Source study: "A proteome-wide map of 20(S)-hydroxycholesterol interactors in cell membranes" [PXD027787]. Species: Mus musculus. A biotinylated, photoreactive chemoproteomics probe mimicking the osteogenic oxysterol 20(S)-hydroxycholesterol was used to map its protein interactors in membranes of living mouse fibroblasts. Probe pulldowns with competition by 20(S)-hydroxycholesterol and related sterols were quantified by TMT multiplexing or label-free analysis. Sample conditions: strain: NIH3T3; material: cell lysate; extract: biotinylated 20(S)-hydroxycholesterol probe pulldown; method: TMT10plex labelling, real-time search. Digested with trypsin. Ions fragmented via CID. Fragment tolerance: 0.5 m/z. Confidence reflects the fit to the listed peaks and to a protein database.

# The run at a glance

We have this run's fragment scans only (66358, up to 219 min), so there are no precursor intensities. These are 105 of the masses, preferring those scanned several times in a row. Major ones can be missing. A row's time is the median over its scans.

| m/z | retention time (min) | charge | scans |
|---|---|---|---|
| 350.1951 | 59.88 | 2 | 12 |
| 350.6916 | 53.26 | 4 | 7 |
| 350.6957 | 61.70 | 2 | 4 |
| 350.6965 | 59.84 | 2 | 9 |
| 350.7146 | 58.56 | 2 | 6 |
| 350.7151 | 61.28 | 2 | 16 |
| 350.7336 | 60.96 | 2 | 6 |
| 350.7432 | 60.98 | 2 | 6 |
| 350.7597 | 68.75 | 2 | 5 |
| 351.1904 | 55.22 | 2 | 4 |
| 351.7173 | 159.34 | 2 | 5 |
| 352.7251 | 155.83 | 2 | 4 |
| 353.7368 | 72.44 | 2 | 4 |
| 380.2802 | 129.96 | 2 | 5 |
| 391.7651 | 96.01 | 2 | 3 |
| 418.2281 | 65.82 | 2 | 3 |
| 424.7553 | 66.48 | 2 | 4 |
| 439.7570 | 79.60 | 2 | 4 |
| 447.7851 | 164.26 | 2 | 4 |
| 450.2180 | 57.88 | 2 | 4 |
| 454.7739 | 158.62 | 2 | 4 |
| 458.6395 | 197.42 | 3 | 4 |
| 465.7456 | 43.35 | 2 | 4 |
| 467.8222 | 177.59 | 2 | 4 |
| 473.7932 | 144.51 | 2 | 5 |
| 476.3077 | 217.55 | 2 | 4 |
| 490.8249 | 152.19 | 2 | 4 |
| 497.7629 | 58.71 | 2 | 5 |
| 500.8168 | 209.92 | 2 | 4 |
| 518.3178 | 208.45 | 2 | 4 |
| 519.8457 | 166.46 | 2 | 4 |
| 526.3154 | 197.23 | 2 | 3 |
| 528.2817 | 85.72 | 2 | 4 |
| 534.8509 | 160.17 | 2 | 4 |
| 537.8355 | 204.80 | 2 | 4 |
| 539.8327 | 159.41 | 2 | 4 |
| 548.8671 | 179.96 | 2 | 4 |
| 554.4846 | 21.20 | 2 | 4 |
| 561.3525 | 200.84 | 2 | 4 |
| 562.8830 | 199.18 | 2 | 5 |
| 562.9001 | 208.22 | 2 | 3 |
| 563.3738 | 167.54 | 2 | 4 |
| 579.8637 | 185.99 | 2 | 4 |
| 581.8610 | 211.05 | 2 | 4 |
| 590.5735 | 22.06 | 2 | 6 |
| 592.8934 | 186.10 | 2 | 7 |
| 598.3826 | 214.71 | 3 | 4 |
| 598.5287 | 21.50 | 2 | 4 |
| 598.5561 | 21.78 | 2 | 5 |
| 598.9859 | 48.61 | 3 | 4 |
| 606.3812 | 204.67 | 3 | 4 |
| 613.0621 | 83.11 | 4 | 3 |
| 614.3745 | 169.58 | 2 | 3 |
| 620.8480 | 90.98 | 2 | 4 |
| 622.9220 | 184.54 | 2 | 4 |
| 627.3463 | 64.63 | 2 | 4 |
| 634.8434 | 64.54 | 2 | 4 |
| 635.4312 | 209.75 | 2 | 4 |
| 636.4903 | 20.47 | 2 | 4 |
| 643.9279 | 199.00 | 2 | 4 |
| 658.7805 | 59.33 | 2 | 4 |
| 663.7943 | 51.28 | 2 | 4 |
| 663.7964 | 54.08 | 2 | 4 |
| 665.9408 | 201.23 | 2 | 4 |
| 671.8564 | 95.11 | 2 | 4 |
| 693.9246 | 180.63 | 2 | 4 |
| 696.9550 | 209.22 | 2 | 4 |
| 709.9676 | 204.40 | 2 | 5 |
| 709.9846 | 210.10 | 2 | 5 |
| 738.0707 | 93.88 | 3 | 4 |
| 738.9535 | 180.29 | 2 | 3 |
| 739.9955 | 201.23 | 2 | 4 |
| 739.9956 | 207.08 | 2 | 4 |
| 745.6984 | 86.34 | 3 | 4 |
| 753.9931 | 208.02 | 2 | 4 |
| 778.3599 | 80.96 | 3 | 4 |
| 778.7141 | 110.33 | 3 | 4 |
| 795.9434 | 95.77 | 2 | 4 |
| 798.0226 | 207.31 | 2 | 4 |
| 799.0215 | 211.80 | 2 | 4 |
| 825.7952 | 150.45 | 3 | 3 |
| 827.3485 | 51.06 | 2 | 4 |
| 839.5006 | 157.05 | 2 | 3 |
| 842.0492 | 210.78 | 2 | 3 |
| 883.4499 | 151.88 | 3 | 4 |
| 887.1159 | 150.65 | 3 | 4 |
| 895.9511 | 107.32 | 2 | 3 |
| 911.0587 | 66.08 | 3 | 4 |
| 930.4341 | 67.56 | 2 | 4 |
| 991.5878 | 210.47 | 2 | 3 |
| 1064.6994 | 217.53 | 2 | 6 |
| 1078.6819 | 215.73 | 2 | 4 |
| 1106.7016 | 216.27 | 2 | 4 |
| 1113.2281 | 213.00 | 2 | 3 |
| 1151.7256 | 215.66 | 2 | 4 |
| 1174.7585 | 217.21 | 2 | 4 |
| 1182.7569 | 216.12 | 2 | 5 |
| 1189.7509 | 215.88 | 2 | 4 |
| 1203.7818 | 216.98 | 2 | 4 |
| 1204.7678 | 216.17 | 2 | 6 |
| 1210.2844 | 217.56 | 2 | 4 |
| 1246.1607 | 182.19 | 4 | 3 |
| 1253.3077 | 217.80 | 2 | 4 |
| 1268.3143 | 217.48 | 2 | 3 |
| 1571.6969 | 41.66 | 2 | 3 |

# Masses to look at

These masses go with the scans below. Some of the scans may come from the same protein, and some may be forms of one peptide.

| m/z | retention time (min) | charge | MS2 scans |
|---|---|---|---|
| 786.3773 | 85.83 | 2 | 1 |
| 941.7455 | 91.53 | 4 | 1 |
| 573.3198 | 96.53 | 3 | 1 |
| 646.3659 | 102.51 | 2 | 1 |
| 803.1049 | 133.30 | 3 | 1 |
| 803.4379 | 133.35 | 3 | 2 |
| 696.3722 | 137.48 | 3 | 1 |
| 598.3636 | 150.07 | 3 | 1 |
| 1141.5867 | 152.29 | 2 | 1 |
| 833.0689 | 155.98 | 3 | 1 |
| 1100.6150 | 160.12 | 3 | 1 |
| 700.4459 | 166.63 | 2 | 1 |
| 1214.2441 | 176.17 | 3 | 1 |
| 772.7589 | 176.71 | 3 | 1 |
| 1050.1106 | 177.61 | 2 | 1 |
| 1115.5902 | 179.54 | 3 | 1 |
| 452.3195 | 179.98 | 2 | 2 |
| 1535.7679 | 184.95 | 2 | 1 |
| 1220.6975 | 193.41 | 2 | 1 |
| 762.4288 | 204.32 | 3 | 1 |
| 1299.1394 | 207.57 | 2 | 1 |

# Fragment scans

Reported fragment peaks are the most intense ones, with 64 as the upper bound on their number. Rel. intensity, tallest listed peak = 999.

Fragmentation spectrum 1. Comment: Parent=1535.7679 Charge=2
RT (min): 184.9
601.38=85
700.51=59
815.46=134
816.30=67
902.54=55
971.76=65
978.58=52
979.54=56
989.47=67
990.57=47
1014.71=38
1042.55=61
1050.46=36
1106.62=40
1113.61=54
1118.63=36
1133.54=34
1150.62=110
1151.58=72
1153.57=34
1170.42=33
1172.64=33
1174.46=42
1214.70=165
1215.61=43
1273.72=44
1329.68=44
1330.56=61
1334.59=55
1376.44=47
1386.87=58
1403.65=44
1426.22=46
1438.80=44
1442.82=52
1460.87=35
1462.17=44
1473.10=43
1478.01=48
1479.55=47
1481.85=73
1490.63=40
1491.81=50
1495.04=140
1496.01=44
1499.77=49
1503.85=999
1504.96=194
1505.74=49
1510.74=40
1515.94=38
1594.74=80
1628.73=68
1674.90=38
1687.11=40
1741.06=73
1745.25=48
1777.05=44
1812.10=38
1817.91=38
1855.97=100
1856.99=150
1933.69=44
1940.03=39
Candidates:
- (tmt)-EIEVDSSPSVLEILDTAGTEQFASM(ox)R as its M+1 isotope 90%
Identified fragments:
b3	601.38
b4	700.51
b5	815.46
b5 M+1	816.30
b6	902.54
b7	989.47
b7 M+1	990.57
y9	1042.55
y10	1113.61
y11	1214.70
y11 M+1	1215.61
y12	1329.68
y13	1442.82
b14	1741.06
b15	1855.97

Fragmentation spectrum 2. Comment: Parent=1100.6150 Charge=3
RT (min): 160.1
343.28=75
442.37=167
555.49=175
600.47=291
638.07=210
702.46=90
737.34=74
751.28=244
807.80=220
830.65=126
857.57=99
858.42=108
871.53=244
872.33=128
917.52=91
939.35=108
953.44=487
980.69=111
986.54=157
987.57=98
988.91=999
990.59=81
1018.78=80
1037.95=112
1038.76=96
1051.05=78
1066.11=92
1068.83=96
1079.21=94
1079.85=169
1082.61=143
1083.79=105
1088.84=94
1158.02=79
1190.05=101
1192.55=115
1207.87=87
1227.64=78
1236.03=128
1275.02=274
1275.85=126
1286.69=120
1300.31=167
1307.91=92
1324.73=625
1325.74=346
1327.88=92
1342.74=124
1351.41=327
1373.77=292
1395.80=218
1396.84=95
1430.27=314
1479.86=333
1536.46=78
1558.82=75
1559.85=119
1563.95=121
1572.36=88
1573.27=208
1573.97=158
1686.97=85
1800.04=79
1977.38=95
Candidates:
- (tmt)-IVIFQSK(tmt)PEIQYAPQLEQEPTNLR 99%
Identified fragments:
b1	343.28
b2	442.37
b3	555.49
y5	600.47
b7++	638.07
b4	702.46
b9++	751.28
b10++	807.80
b5	830.65
y7	857.57
b11++	871.53
b6	917.52
b12++	953.44
y8	986.54
y8 M+1	987.57
b13++	988.91
y9-NH3	1082.61
y9-NH3 M+1	1083.79
b16++	1158.02
y18++	1192.55
y10	1227.64
y19++	1236.03
b7	1275.02
b7 M+1	1275.85
b18++	1286.69
y11	1324.73
y11 M+1	1325.74
y12	1395.80
y12 M+1	1396.84
y13	1558.82
y14	1686.97
y15	1800.04

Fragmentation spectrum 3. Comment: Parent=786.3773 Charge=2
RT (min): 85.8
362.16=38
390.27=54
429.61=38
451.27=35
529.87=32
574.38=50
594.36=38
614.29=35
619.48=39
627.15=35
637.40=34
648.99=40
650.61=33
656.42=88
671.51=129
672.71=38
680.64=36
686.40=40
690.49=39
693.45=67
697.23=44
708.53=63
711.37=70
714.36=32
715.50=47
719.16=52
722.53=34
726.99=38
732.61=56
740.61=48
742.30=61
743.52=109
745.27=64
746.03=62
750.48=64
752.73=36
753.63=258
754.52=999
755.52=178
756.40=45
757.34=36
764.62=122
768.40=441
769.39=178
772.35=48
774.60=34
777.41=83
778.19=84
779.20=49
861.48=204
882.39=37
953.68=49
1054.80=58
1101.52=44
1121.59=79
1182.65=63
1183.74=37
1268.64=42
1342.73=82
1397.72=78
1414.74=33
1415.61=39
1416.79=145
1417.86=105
Candidates:
- (tmt)-C(cam)QTAGNPYFER 99%
Identified fragments:
b1	390.27
y3	451.27
y4	614.29
b3	619.48
b4	690.49
y5-H2O	693.45
y5	711.37
p-H2O++	777.41
p-NH3++	778.19
b6	861.48
y7	882.39
b8	1121.59
y10	1182.65
y10 M+1	1183.74
b9	1268.64
b10	1397.72

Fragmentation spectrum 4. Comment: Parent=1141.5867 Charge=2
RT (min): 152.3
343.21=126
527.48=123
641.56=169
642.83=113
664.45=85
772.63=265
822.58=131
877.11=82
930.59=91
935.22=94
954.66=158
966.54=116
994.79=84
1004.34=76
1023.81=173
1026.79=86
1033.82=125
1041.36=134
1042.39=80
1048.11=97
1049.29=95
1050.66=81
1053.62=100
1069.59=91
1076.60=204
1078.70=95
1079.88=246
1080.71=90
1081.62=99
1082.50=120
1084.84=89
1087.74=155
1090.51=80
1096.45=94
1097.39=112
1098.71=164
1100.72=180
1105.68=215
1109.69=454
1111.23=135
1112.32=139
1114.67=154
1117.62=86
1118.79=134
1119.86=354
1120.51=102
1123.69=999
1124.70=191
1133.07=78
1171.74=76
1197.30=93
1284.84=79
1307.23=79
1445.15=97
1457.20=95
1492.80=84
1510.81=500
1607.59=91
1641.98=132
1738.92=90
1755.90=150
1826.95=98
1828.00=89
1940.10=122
Candidates:
- (tmt)-LIANMPESGPSYEFQLTR 90%
Identified fragments:
b1	343.21
b3	527.48
b4	641.56
y11++	642.83
y5	664.45
b5	772.63
a9	1114.67
y9-NH3	1123.69
y11	1284.84
y13-H2O	1492.80
y13	1510.81
y14	1641.98
y15-NH3	1738.92
y15	1755.90
y16	1826.95
y16 M+1	1828.00
y17	1940.10

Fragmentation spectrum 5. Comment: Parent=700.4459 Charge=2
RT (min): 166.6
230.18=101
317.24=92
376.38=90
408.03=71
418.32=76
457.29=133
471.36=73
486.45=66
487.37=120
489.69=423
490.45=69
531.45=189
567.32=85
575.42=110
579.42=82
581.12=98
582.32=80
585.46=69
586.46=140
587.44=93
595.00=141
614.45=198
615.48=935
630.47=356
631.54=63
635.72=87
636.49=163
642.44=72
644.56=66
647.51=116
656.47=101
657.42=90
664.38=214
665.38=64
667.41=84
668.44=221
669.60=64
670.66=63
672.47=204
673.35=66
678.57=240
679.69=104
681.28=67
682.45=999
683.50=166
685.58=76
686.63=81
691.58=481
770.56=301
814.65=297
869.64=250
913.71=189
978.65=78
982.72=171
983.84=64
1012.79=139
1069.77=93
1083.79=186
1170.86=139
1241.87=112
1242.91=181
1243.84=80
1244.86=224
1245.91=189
Candidates:
- (tmt)-STLVAIVVGVGR 99%
Identified fragments:
b1	317.24
b2	418.32
y5	487.37
b3	531.45
y6	586.46
b4	630.47
b4 M+1	631.54
p-H2O++	691.58
y8	770.56
b6	814.65
y9	869.64
b7	913.71
y10	982.72
y10 M+1	983.84
b8	1012.79
b9	1069.77
y11	1083.79

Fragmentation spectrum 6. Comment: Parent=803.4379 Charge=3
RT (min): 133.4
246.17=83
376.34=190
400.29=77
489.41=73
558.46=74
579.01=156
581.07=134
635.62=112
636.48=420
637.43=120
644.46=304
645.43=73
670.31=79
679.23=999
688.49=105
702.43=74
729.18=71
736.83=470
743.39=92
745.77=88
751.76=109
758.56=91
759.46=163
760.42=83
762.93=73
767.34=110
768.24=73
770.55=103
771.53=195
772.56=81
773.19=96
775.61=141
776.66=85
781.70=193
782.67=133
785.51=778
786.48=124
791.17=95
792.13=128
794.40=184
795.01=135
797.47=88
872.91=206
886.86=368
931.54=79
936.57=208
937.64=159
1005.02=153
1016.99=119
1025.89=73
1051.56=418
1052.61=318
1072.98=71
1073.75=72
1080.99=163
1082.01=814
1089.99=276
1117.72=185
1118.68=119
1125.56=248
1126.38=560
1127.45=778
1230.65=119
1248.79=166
Candidates:
- (tmt)-GIFC(cam)NDDSIK(tmt)YPYK(tmt) as its M+1 isotope 90%
- (tmt)-GIFC(cam)N(deam)DDSIK(tmt)YPYK(tmt) 10%
Identified fragments for the leading candidate:
y1	376.34
y5++	579.01
y6++	635.62
y3	636.48
y3 M+1	637.43
y7++	679.23
y8++	736.83
y9++	794.40
p-H2O+++	797.47
b11++	886.86
b6	936.57
b6 M+1	937.64
b13++	1016.99
b7	1051.56
b7 M+1	1052.61

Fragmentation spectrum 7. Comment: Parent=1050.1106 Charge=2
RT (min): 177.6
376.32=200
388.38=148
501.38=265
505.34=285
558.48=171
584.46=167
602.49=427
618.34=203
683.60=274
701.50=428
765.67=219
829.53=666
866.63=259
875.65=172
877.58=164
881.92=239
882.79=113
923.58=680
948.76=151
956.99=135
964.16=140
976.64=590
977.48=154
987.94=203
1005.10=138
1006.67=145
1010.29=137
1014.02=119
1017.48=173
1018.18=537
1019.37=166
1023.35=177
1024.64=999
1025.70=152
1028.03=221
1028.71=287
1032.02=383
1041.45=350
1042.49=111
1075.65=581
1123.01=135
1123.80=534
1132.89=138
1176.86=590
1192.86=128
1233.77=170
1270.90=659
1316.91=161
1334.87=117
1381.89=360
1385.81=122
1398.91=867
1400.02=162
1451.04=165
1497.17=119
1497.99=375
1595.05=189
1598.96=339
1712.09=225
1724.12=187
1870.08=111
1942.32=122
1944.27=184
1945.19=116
Candidates:
- (tmt)-SALTVQFVTGTFIEK(tmt) 99%
Identified fragments:
y1	376.32
b2	388.38
b3	501.38
y2	505.34
b4-H2O	584.46
b4	602.49
y3	618.34
b5-H2O	683.60
b5	701.50
y4	765.67
b6	829.53
y5	866.63
y6	923.58
b7	976.64
b7 M+1	977.48
y7-H2O	1006.67
y7	1024.64
y7 M+1	1025.70
p-H2O++	1041.45
b8	1075.65
y8	1123.80
b9	1176.86
b10	1233.77
y9	1270.90
b11-H2O	1316.91
b11	1334.87
y10	1398.91
y10 M+1	1400.02
y11	1497.99
b13	1595.05
y12	1598.96
y13	1712.09
b14	1724.12

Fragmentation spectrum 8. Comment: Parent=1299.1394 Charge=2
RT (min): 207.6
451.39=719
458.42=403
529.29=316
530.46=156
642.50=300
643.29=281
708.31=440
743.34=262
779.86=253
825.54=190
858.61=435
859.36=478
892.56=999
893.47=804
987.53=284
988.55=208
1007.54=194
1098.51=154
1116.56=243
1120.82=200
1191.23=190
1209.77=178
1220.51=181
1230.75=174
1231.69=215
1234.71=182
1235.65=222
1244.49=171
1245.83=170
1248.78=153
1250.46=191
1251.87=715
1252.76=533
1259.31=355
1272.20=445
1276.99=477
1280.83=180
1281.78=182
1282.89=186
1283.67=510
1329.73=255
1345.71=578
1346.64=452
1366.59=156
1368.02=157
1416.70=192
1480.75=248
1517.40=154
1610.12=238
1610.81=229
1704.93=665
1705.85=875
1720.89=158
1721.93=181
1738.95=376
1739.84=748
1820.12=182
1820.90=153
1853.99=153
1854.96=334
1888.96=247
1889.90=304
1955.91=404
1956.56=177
Candidates:
- (tmt)-LDAITDEENDMLDLAFGLTDR as its M+1 isotope 98%
Identified fragments:
b2	458.42
b3	529.29
b4	642.50
y6	708.31
b5	743.34
b6	858.61
y8	892.56
b7	987.53
b7 M+1	988.55
y9	1007.54
b8-H2O	1098.51
b8	1116.56
y10	1120.82
b9	1230.75
y11-NH3	1234.71
y11	1251.87
y11 M+1	1252.76
b10	1345.71
b10 M+1	1346.64
y12	1366.59
y13	1480.75
b13	1704.93
b13 M+1	1705.85
y15-H2O	1720.89
y15-H2O M+1	1721.93
y15	1738.95
y16	1853.99
b15	1888.96
b15 M+1	1889.90

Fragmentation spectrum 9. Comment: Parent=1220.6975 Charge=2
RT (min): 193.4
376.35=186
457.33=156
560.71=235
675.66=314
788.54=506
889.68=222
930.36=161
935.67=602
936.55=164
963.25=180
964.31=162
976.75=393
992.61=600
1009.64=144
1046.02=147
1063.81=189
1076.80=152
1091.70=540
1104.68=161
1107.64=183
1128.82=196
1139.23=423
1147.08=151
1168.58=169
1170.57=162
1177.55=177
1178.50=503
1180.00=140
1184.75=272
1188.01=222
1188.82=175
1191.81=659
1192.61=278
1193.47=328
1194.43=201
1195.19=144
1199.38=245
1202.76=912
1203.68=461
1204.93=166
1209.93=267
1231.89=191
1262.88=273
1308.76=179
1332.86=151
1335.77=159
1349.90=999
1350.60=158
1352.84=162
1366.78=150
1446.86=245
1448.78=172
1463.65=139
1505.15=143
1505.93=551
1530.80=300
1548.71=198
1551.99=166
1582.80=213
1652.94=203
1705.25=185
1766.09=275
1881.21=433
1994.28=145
Candidates:
- (tmt)-AVGAFLFGVSASQSLTDIAK(tmt) 99%
Identified fragments:
y1	376.35
b3	457.33
y3	560.71
b6	788.54
y6	889.68
b7	935.67
b7 M+1	936.55
y7	976.75
b8	992.61
a9	1063.81
b9	1091.70
y8	1104.68
b10	1178.50
y9	1191.81
b11-H2O	1231.89
y10	1262.88
y11-NH3	1332.86
y11	1349.90
b13-H2O	1446.86
y12	1448.78
y13	1505.93
b14	1551.99
y14	1652.94
y15 or b16	1766.09
b17	1881.21
b18	1994.28

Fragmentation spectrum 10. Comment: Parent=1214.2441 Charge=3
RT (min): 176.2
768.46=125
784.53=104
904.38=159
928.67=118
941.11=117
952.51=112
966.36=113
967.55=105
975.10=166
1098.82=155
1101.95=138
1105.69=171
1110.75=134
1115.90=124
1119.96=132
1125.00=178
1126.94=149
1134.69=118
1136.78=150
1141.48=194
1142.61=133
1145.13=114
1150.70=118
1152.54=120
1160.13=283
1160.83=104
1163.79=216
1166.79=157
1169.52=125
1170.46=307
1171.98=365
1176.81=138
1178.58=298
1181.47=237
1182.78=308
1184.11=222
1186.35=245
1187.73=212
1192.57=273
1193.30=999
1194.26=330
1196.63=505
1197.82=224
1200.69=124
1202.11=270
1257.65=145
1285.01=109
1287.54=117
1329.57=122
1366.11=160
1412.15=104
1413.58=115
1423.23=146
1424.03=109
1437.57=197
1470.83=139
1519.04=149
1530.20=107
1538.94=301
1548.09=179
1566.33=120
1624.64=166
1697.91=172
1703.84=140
Candidates:
- (tmt)-NNPEYSSFFGVM(ox)GASSAM(ox)VFSAMGAAYGTAK(tmt) 55%
Identified fragments:
y5	768.46
y16++	904.38
y22++	1163.79
y10	1169.52
b20++	1193.30
b24++	1366.11

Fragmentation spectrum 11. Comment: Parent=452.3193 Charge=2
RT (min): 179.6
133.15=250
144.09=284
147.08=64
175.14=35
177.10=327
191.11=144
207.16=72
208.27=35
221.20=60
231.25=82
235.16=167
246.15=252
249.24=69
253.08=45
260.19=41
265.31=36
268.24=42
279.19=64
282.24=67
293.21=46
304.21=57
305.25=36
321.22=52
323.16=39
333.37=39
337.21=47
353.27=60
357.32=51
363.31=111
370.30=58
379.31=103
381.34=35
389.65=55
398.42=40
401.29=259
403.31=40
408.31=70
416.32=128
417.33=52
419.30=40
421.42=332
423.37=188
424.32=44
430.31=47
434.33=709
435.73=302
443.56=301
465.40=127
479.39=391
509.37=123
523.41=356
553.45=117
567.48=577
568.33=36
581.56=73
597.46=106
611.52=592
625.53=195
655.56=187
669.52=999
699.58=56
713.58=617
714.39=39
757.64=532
Candidates: unknown

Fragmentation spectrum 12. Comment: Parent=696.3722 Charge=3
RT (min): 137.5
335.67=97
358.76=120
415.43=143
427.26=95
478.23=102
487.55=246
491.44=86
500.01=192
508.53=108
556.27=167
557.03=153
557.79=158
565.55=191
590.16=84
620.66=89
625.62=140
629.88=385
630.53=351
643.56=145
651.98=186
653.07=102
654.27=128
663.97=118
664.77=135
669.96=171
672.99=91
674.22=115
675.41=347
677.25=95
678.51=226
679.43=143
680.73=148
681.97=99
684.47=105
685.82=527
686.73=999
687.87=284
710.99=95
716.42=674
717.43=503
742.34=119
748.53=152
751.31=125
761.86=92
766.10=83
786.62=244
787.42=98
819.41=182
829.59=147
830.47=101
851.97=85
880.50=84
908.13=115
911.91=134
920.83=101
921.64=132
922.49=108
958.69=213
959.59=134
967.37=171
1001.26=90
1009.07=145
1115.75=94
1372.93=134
Candidates:
- (tmt)-DTVQLETLELPQGC(cam)VR 90%
Identified fragments:
y7++	415.43
y4	491.44
b8++	565.55
b9++	629.88
b10++	686.73
y6	716.42
b5	786.62
y7	829.59
y7 M+1	830.47
y8	958.69
y8 M+1	959.59

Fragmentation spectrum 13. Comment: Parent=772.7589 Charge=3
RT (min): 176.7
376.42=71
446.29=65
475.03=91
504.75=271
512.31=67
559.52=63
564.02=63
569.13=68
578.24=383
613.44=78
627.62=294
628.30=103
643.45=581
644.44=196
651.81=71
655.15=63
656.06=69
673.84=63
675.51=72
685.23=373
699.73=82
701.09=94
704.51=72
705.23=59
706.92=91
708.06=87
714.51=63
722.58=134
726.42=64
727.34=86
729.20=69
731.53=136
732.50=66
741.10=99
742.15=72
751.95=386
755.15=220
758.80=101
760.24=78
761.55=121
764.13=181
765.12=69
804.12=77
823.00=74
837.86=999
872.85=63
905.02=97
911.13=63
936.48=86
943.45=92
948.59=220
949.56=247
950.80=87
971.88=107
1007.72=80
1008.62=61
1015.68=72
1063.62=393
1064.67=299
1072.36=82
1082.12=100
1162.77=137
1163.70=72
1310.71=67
Candidates:
- (tmt)-HYIPPGLFVDPYELASLR 99%
Identified fragments:
y4	446.29
y8++	475.03
b2-H2O	512.31
y5	559.52
b8++	578.24
b9++	627.62
b3	643.45
b3 M+1	644.44
b10++	685.23
b4-H2O	722.58
y13-H2O++	731.53
y15++	837.86
b14++	936.48
y8	948.59
b15++	971.88
b7	1007.72
b7 M+1	1008.62
y9	1063.62
y9 M+1	1064.67
y10	1162.77
y10 M+1	1163.70

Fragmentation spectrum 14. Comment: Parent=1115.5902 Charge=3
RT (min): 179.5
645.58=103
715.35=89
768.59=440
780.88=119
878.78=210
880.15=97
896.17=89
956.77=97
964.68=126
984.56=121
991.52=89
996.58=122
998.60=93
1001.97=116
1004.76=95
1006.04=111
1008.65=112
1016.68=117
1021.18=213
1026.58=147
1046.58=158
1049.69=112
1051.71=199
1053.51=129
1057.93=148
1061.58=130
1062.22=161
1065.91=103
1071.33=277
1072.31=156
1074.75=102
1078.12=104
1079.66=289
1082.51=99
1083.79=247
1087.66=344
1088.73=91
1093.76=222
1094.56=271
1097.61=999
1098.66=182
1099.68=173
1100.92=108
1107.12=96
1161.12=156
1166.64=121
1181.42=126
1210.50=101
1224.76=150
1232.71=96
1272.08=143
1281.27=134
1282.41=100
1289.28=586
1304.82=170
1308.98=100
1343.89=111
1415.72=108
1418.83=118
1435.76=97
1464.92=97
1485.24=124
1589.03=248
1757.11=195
Candidates:
- (tmt)-VNGEVPHLDLDGLPEIIC(cam)C(cam)SEPPVVK(tmt) 90%
Identified fragments:
y5	768.59
y7	984.56
b17++	1021.18
y17++	1078.12
b19++	1181.42
b20++	1224.76
b21++	1289.28
y9	1304.82
b11	1418.83
b24++	1435.76
b13	1589.03
y13	1757.11

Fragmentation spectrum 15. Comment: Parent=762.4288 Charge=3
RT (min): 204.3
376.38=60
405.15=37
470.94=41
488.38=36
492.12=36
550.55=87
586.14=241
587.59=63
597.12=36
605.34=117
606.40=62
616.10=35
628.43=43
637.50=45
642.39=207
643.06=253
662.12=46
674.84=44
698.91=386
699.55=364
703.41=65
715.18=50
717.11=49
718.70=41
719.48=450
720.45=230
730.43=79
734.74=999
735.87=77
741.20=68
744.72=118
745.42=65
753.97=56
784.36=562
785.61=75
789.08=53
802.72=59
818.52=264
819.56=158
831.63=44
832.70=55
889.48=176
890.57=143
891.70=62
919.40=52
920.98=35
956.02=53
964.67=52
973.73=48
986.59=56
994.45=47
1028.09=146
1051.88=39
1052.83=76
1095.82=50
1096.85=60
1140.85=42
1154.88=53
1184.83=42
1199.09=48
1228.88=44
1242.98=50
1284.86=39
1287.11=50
Candidates:
- (tmt)-LLAGDSEALALLAVNPFEGR 90%
Identified fragments:
b9++	550.55
b10++	586.14
y5	605.34
y5 M+1	606.40
b11++	642.39
b12++	698.91
b5	699.55
y6	719.48
y6 M+1	720.45
b13++	734.74
b14++	784.36
y7	818.52
y7 M+1	819.56
y8	889.48
b8	986.59

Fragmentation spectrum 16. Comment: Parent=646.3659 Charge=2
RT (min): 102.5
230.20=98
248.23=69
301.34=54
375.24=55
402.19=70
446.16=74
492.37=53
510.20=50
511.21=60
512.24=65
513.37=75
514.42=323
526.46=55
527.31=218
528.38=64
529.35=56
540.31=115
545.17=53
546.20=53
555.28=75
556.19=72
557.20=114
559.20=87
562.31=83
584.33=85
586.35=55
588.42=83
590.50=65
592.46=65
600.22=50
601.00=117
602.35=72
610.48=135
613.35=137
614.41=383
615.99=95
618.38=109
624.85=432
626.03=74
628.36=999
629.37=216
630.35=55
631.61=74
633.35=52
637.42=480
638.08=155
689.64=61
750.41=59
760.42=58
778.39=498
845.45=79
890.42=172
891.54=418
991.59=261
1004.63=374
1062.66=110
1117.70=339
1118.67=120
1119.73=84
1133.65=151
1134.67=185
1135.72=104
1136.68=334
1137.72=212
Candidates:
- (tmt)-ATC(cam)SEIILR 99%
Identified fragments:
b1	301.34
b2	402.19
y4	514.42
b3	562.31
p-H2O++	637.42
a5	750.41
b5-H2O	760.42
b5	778.39
y7	890.42
b6	891.54
y8	991.59
b7	1004.63
b8	1117.70
b8 M+1	1118.67

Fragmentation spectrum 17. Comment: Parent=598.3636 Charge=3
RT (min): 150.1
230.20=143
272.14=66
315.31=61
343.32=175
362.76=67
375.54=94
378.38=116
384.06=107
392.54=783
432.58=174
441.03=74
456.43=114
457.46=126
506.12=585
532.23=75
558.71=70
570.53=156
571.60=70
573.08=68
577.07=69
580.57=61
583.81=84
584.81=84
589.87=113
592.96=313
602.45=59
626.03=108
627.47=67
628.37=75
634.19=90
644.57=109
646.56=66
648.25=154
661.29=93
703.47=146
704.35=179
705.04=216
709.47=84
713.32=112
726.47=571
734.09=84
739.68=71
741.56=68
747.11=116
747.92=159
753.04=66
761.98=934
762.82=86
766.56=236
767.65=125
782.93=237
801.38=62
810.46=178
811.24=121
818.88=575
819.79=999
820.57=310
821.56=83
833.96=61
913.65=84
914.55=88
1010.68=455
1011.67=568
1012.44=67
Candidates:
- (tmt)-ILNGRPPLGFLNPR 99%
Identified fragments:
y2	272.14
a1	315.31
b1	343.32
b5++	392.54
b2	456.43
y8++	457.46
y9++	506.12
b3	570.53
b3 M+1	571.60
y10++	583.81
b4	627.47
y5-H2O	628.37
y5	646.56
b10++	648.25
y6	703.47
b5-NH3	766.56
b5-NH3 M+1	767.65
b13++	810.46
y8	913.65
y9	1010.68

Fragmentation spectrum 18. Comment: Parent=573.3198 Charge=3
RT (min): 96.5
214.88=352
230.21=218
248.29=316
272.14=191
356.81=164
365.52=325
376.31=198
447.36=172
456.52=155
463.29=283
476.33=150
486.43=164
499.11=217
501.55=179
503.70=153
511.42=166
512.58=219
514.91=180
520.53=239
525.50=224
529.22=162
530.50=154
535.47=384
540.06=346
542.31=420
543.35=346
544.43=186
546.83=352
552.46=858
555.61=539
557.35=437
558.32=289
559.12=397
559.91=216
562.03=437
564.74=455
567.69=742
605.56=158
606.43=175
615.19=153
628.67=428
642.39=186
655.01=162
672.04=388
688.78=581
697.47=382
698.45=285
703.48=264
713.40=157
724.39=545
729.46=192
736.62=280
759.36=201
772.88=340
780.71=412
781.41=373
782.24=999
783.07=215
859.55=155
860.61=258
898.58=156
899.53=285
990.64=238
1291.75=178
Candidates:
- (tmt)-ILSPGYEATERPR 99%
Identified fragments:
y3++	214.88
y2	272.14
y6++	365.52
b2	456.52
b7-H2O++	486.43
y8++	511.42
b3-H2O	525.50
y9++	540.06
y4	557.35
p-H2O+++	567.69
y12++	688.78
b5	697.47
b11++	724.39
y6	729.46
b12++	772.88
b6	860.61

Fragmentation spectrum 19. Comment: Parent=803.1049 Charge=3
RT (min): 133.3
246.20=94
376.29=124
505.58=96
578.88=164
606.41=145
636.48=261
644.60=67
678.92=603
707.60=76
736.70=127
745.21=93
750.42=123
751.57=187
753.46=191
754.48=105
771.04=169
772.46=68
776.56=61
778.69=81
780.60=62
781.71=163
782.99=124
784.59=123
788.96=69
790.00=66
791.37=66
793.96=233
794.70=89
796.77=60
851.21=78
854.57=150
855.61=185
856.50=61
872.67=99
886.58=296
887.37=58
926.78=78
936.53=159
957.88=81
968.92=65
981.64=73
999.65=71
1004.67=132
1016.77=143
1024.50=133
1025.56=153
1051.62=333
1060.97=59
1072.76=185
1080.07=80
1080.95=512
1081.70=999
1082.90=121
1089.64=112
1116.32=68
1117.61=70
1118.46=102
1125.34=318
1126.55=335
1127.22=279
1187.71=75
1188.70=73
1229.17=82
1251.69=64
Candidates:
- (tmt)-GIFC(cam)NDDSIK(tmt)YPYK(tmt) 99%
Identified fragments:
y1	376.29
y5++	578.88
y3	636.48
y7++	678.92
b4	707.60
y8++	736.70
y9++	793.96
y10++	851.21
b11++	886.58
b6	936.53
y12++	1004.67
b13++	1016.77
b7	1051.62
b9	1251.69

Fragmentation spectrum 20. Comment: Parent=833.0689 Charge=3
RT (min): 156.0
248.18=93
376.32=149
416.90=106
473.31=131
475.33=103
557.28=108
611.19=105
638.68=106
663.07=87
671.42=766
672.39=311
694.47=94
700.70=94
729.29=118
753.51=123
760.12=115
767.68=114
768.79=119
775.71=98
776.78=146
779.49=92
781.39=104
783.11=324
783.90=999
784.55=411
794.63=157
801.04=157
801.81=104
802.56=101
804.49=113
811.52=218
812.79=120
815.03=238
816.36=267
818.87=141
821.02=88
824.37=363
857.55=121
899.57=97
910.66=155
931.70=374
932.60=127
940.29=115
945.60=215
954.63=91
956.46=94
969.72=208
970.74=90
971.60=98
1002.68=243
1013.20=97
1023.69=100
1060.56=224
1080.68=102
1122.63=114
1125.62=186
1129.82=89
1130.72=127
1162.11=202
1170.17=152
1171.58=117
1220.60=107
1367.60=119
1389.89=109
Candidates:
- (tmt)-QDAQC(cam)IDC(cam)FQAFLPVHYR 99%
Identified fragments:
b2	473.31
y3	475.33
y5	671.42
b11++	783.90
y6	784.55
a5	804.49
b12++	857.55
y7	931.70
y7 M+1	932.60
b6	945.60
y8	1002.68
y16++	1013.20
b7	1060.56
b16++	1080.68
y9	1130.72
b17++	1162.11
b8	1220.60
b9	1367.60

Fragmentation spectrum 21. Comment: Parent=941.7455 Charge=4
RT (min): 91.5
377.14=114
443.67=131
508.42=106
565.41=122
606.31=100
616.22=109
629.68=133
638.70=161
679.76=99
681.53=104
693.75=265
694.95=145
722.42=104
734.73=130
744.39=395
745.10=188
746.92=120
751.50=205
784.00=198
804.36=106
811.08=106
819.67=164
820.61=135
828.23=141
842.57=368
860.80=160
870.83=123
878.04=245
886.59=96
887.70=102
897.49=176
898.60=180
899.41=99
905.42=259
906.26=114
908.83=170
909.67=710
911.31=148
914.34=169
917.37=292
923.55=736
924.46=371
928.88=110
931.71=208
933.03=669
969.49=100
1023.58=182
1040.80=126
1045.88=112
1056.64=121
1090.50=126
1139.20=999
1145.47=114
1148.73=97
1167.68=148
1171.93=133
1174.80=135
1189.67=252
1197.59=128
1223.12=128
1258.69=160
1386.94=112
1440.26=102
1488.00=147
Candidates:
- (tmt)-AK(tmt)EVENEQTPVSEPEEEK(tmt)GSQPGPPVER 99%
Identified fragments:
b5++	508.42
b6++	565.41
b9++	744.39
y7	751.50
b11++	842.57
b4	886.59
y23+++	917.37
y15++	933.03
y10	1023.58
y18++	1090.50
y19++	1139.20
y20++	1189.67
b27+++	1197.59
b7	1258.69
b8	1386.94
b9	1488.00

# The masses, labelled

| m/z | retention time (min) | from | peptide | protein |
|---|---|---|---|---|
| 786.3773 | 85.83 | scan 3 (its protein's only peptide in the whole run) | (tmt)-C(cam)QTAGNPYFER | Dolk (rests on one peptide) |
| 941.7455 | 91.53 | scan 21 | (tmt)-AK(tmt)EVENEQTPVSEPEEEK(tmt)GSQPGPPVER | Epb41l2 |
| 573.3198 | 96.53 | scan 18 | (tmt)-ILSPGYEATERPR | Nid1 |
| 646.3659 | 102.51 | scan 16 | (tmt)-ATC(cam)SEIILR | Pigx |
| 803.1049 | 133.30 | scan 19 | (tmt)-GIFC(cam)NDDSIK(tmt)YPYK(tmt) | Plpp1 |
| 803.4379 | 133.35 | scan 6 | (tmt)-GIFC(cam)NDDSIK(tmt)YPYK(tmt) as its M+1 isotope | Plpp1 |
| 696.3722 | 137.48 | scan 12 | (tmt)-DTVQLETLELPQGC(cam)VR | Fkbp10 |
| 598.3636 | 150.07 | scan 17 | (tmt)-ILNGRPPLGFLNPR | Tpp1 |
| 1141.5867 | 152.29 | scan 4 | (tmt)-LIANMPESGPSYEFQLTR | Ero1a |
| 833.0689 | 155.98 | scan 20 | (tmt)-QDAQC(cam)IDC(cam)FQAFLPVHYR | Pigx |
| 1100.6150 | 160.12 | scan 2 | (tmt)-IVIFQSK(tmt)PEIQYAPQLEQEPTNLR | Tmem59 |
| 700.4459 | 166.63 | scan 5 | (tmt)-STLVAIVVGVGR | Fkbp10 |
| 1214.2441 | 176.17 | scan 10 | (tmt)-NNPEYSSFFGVM(ox)GASSAM(ox)VFSAMGAAYGTAK(tmt) (uncertain) | Atp6v0c, if the peptide is right |
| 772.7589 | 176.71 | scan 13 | (tmt)-HYIPPGLFVDPYELASLR | Pigx |
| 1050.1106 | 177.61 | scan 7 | (tmt)-SALTVQFVTGTFIEK(tmt) | Rap2c (or a close relative) |
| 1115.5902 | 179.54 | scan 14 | (tmt)-VNGEVPHLDLDGLPEIIC(cam)C(cam)SEPPVVK(tmt) | Epb41l2 |
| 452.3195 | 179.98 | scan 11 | no label | - |
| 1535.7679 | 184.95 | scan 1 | (tmt)-EIEVDSSPSVLEILDTAGTEQFASM(ox)R as its M+1 isotope | Rap2c (or a close relative) |
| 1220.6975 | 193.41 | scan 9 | (tmt)-AVGAFLFGVSASQSLTDIAK(tmt) | Plpp1 |
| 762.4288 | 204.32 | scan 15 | (tmt)-LLAGDSEALALLAVNPFEGR | Lmf1 |
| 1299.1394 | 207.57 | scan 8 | (tmt)-LDAITDEENDMLDLAFGLTDR as its M+1 isotope | Fdx1 |

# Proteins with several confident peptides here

- Scans 1 and 7: 2 peptides of Ras-related protein Rap-2c (Rap2c, Q8BU31). These scans cover residues 17-31 and 43-68 of its 183 residues. Each could also come from a close relative.
- Scans 5 and 12: 2 peptides of Peptidyl-prolyl cis-trans isomerase FKBP10 (Fkbp10, Q61576). These scans cover residues 85-96 and 265-280 of its 581 residues.
- Scans 6, 9 and 19: 2 peptides of Phospholipid phosphatase 1 (Plpp1, Q61469). These scans cover residues 37-50 and 101-120 of its 283 residues.
- Scans 13, 16 and 20: 3 peptides of GPI alpha-1,4-mannosyltransferase I, stabilizing subunit (Pigx, Q99LV7). These scans cover residues 37-45, 79-96 and 130-147 of its 254 residues.
- Scans 14 and 21: 2 peptides of Band 4.1-like protein 2 (Epb41l2, O70318). These scans cover residues 27-54 and 832-857 of its 988 residues.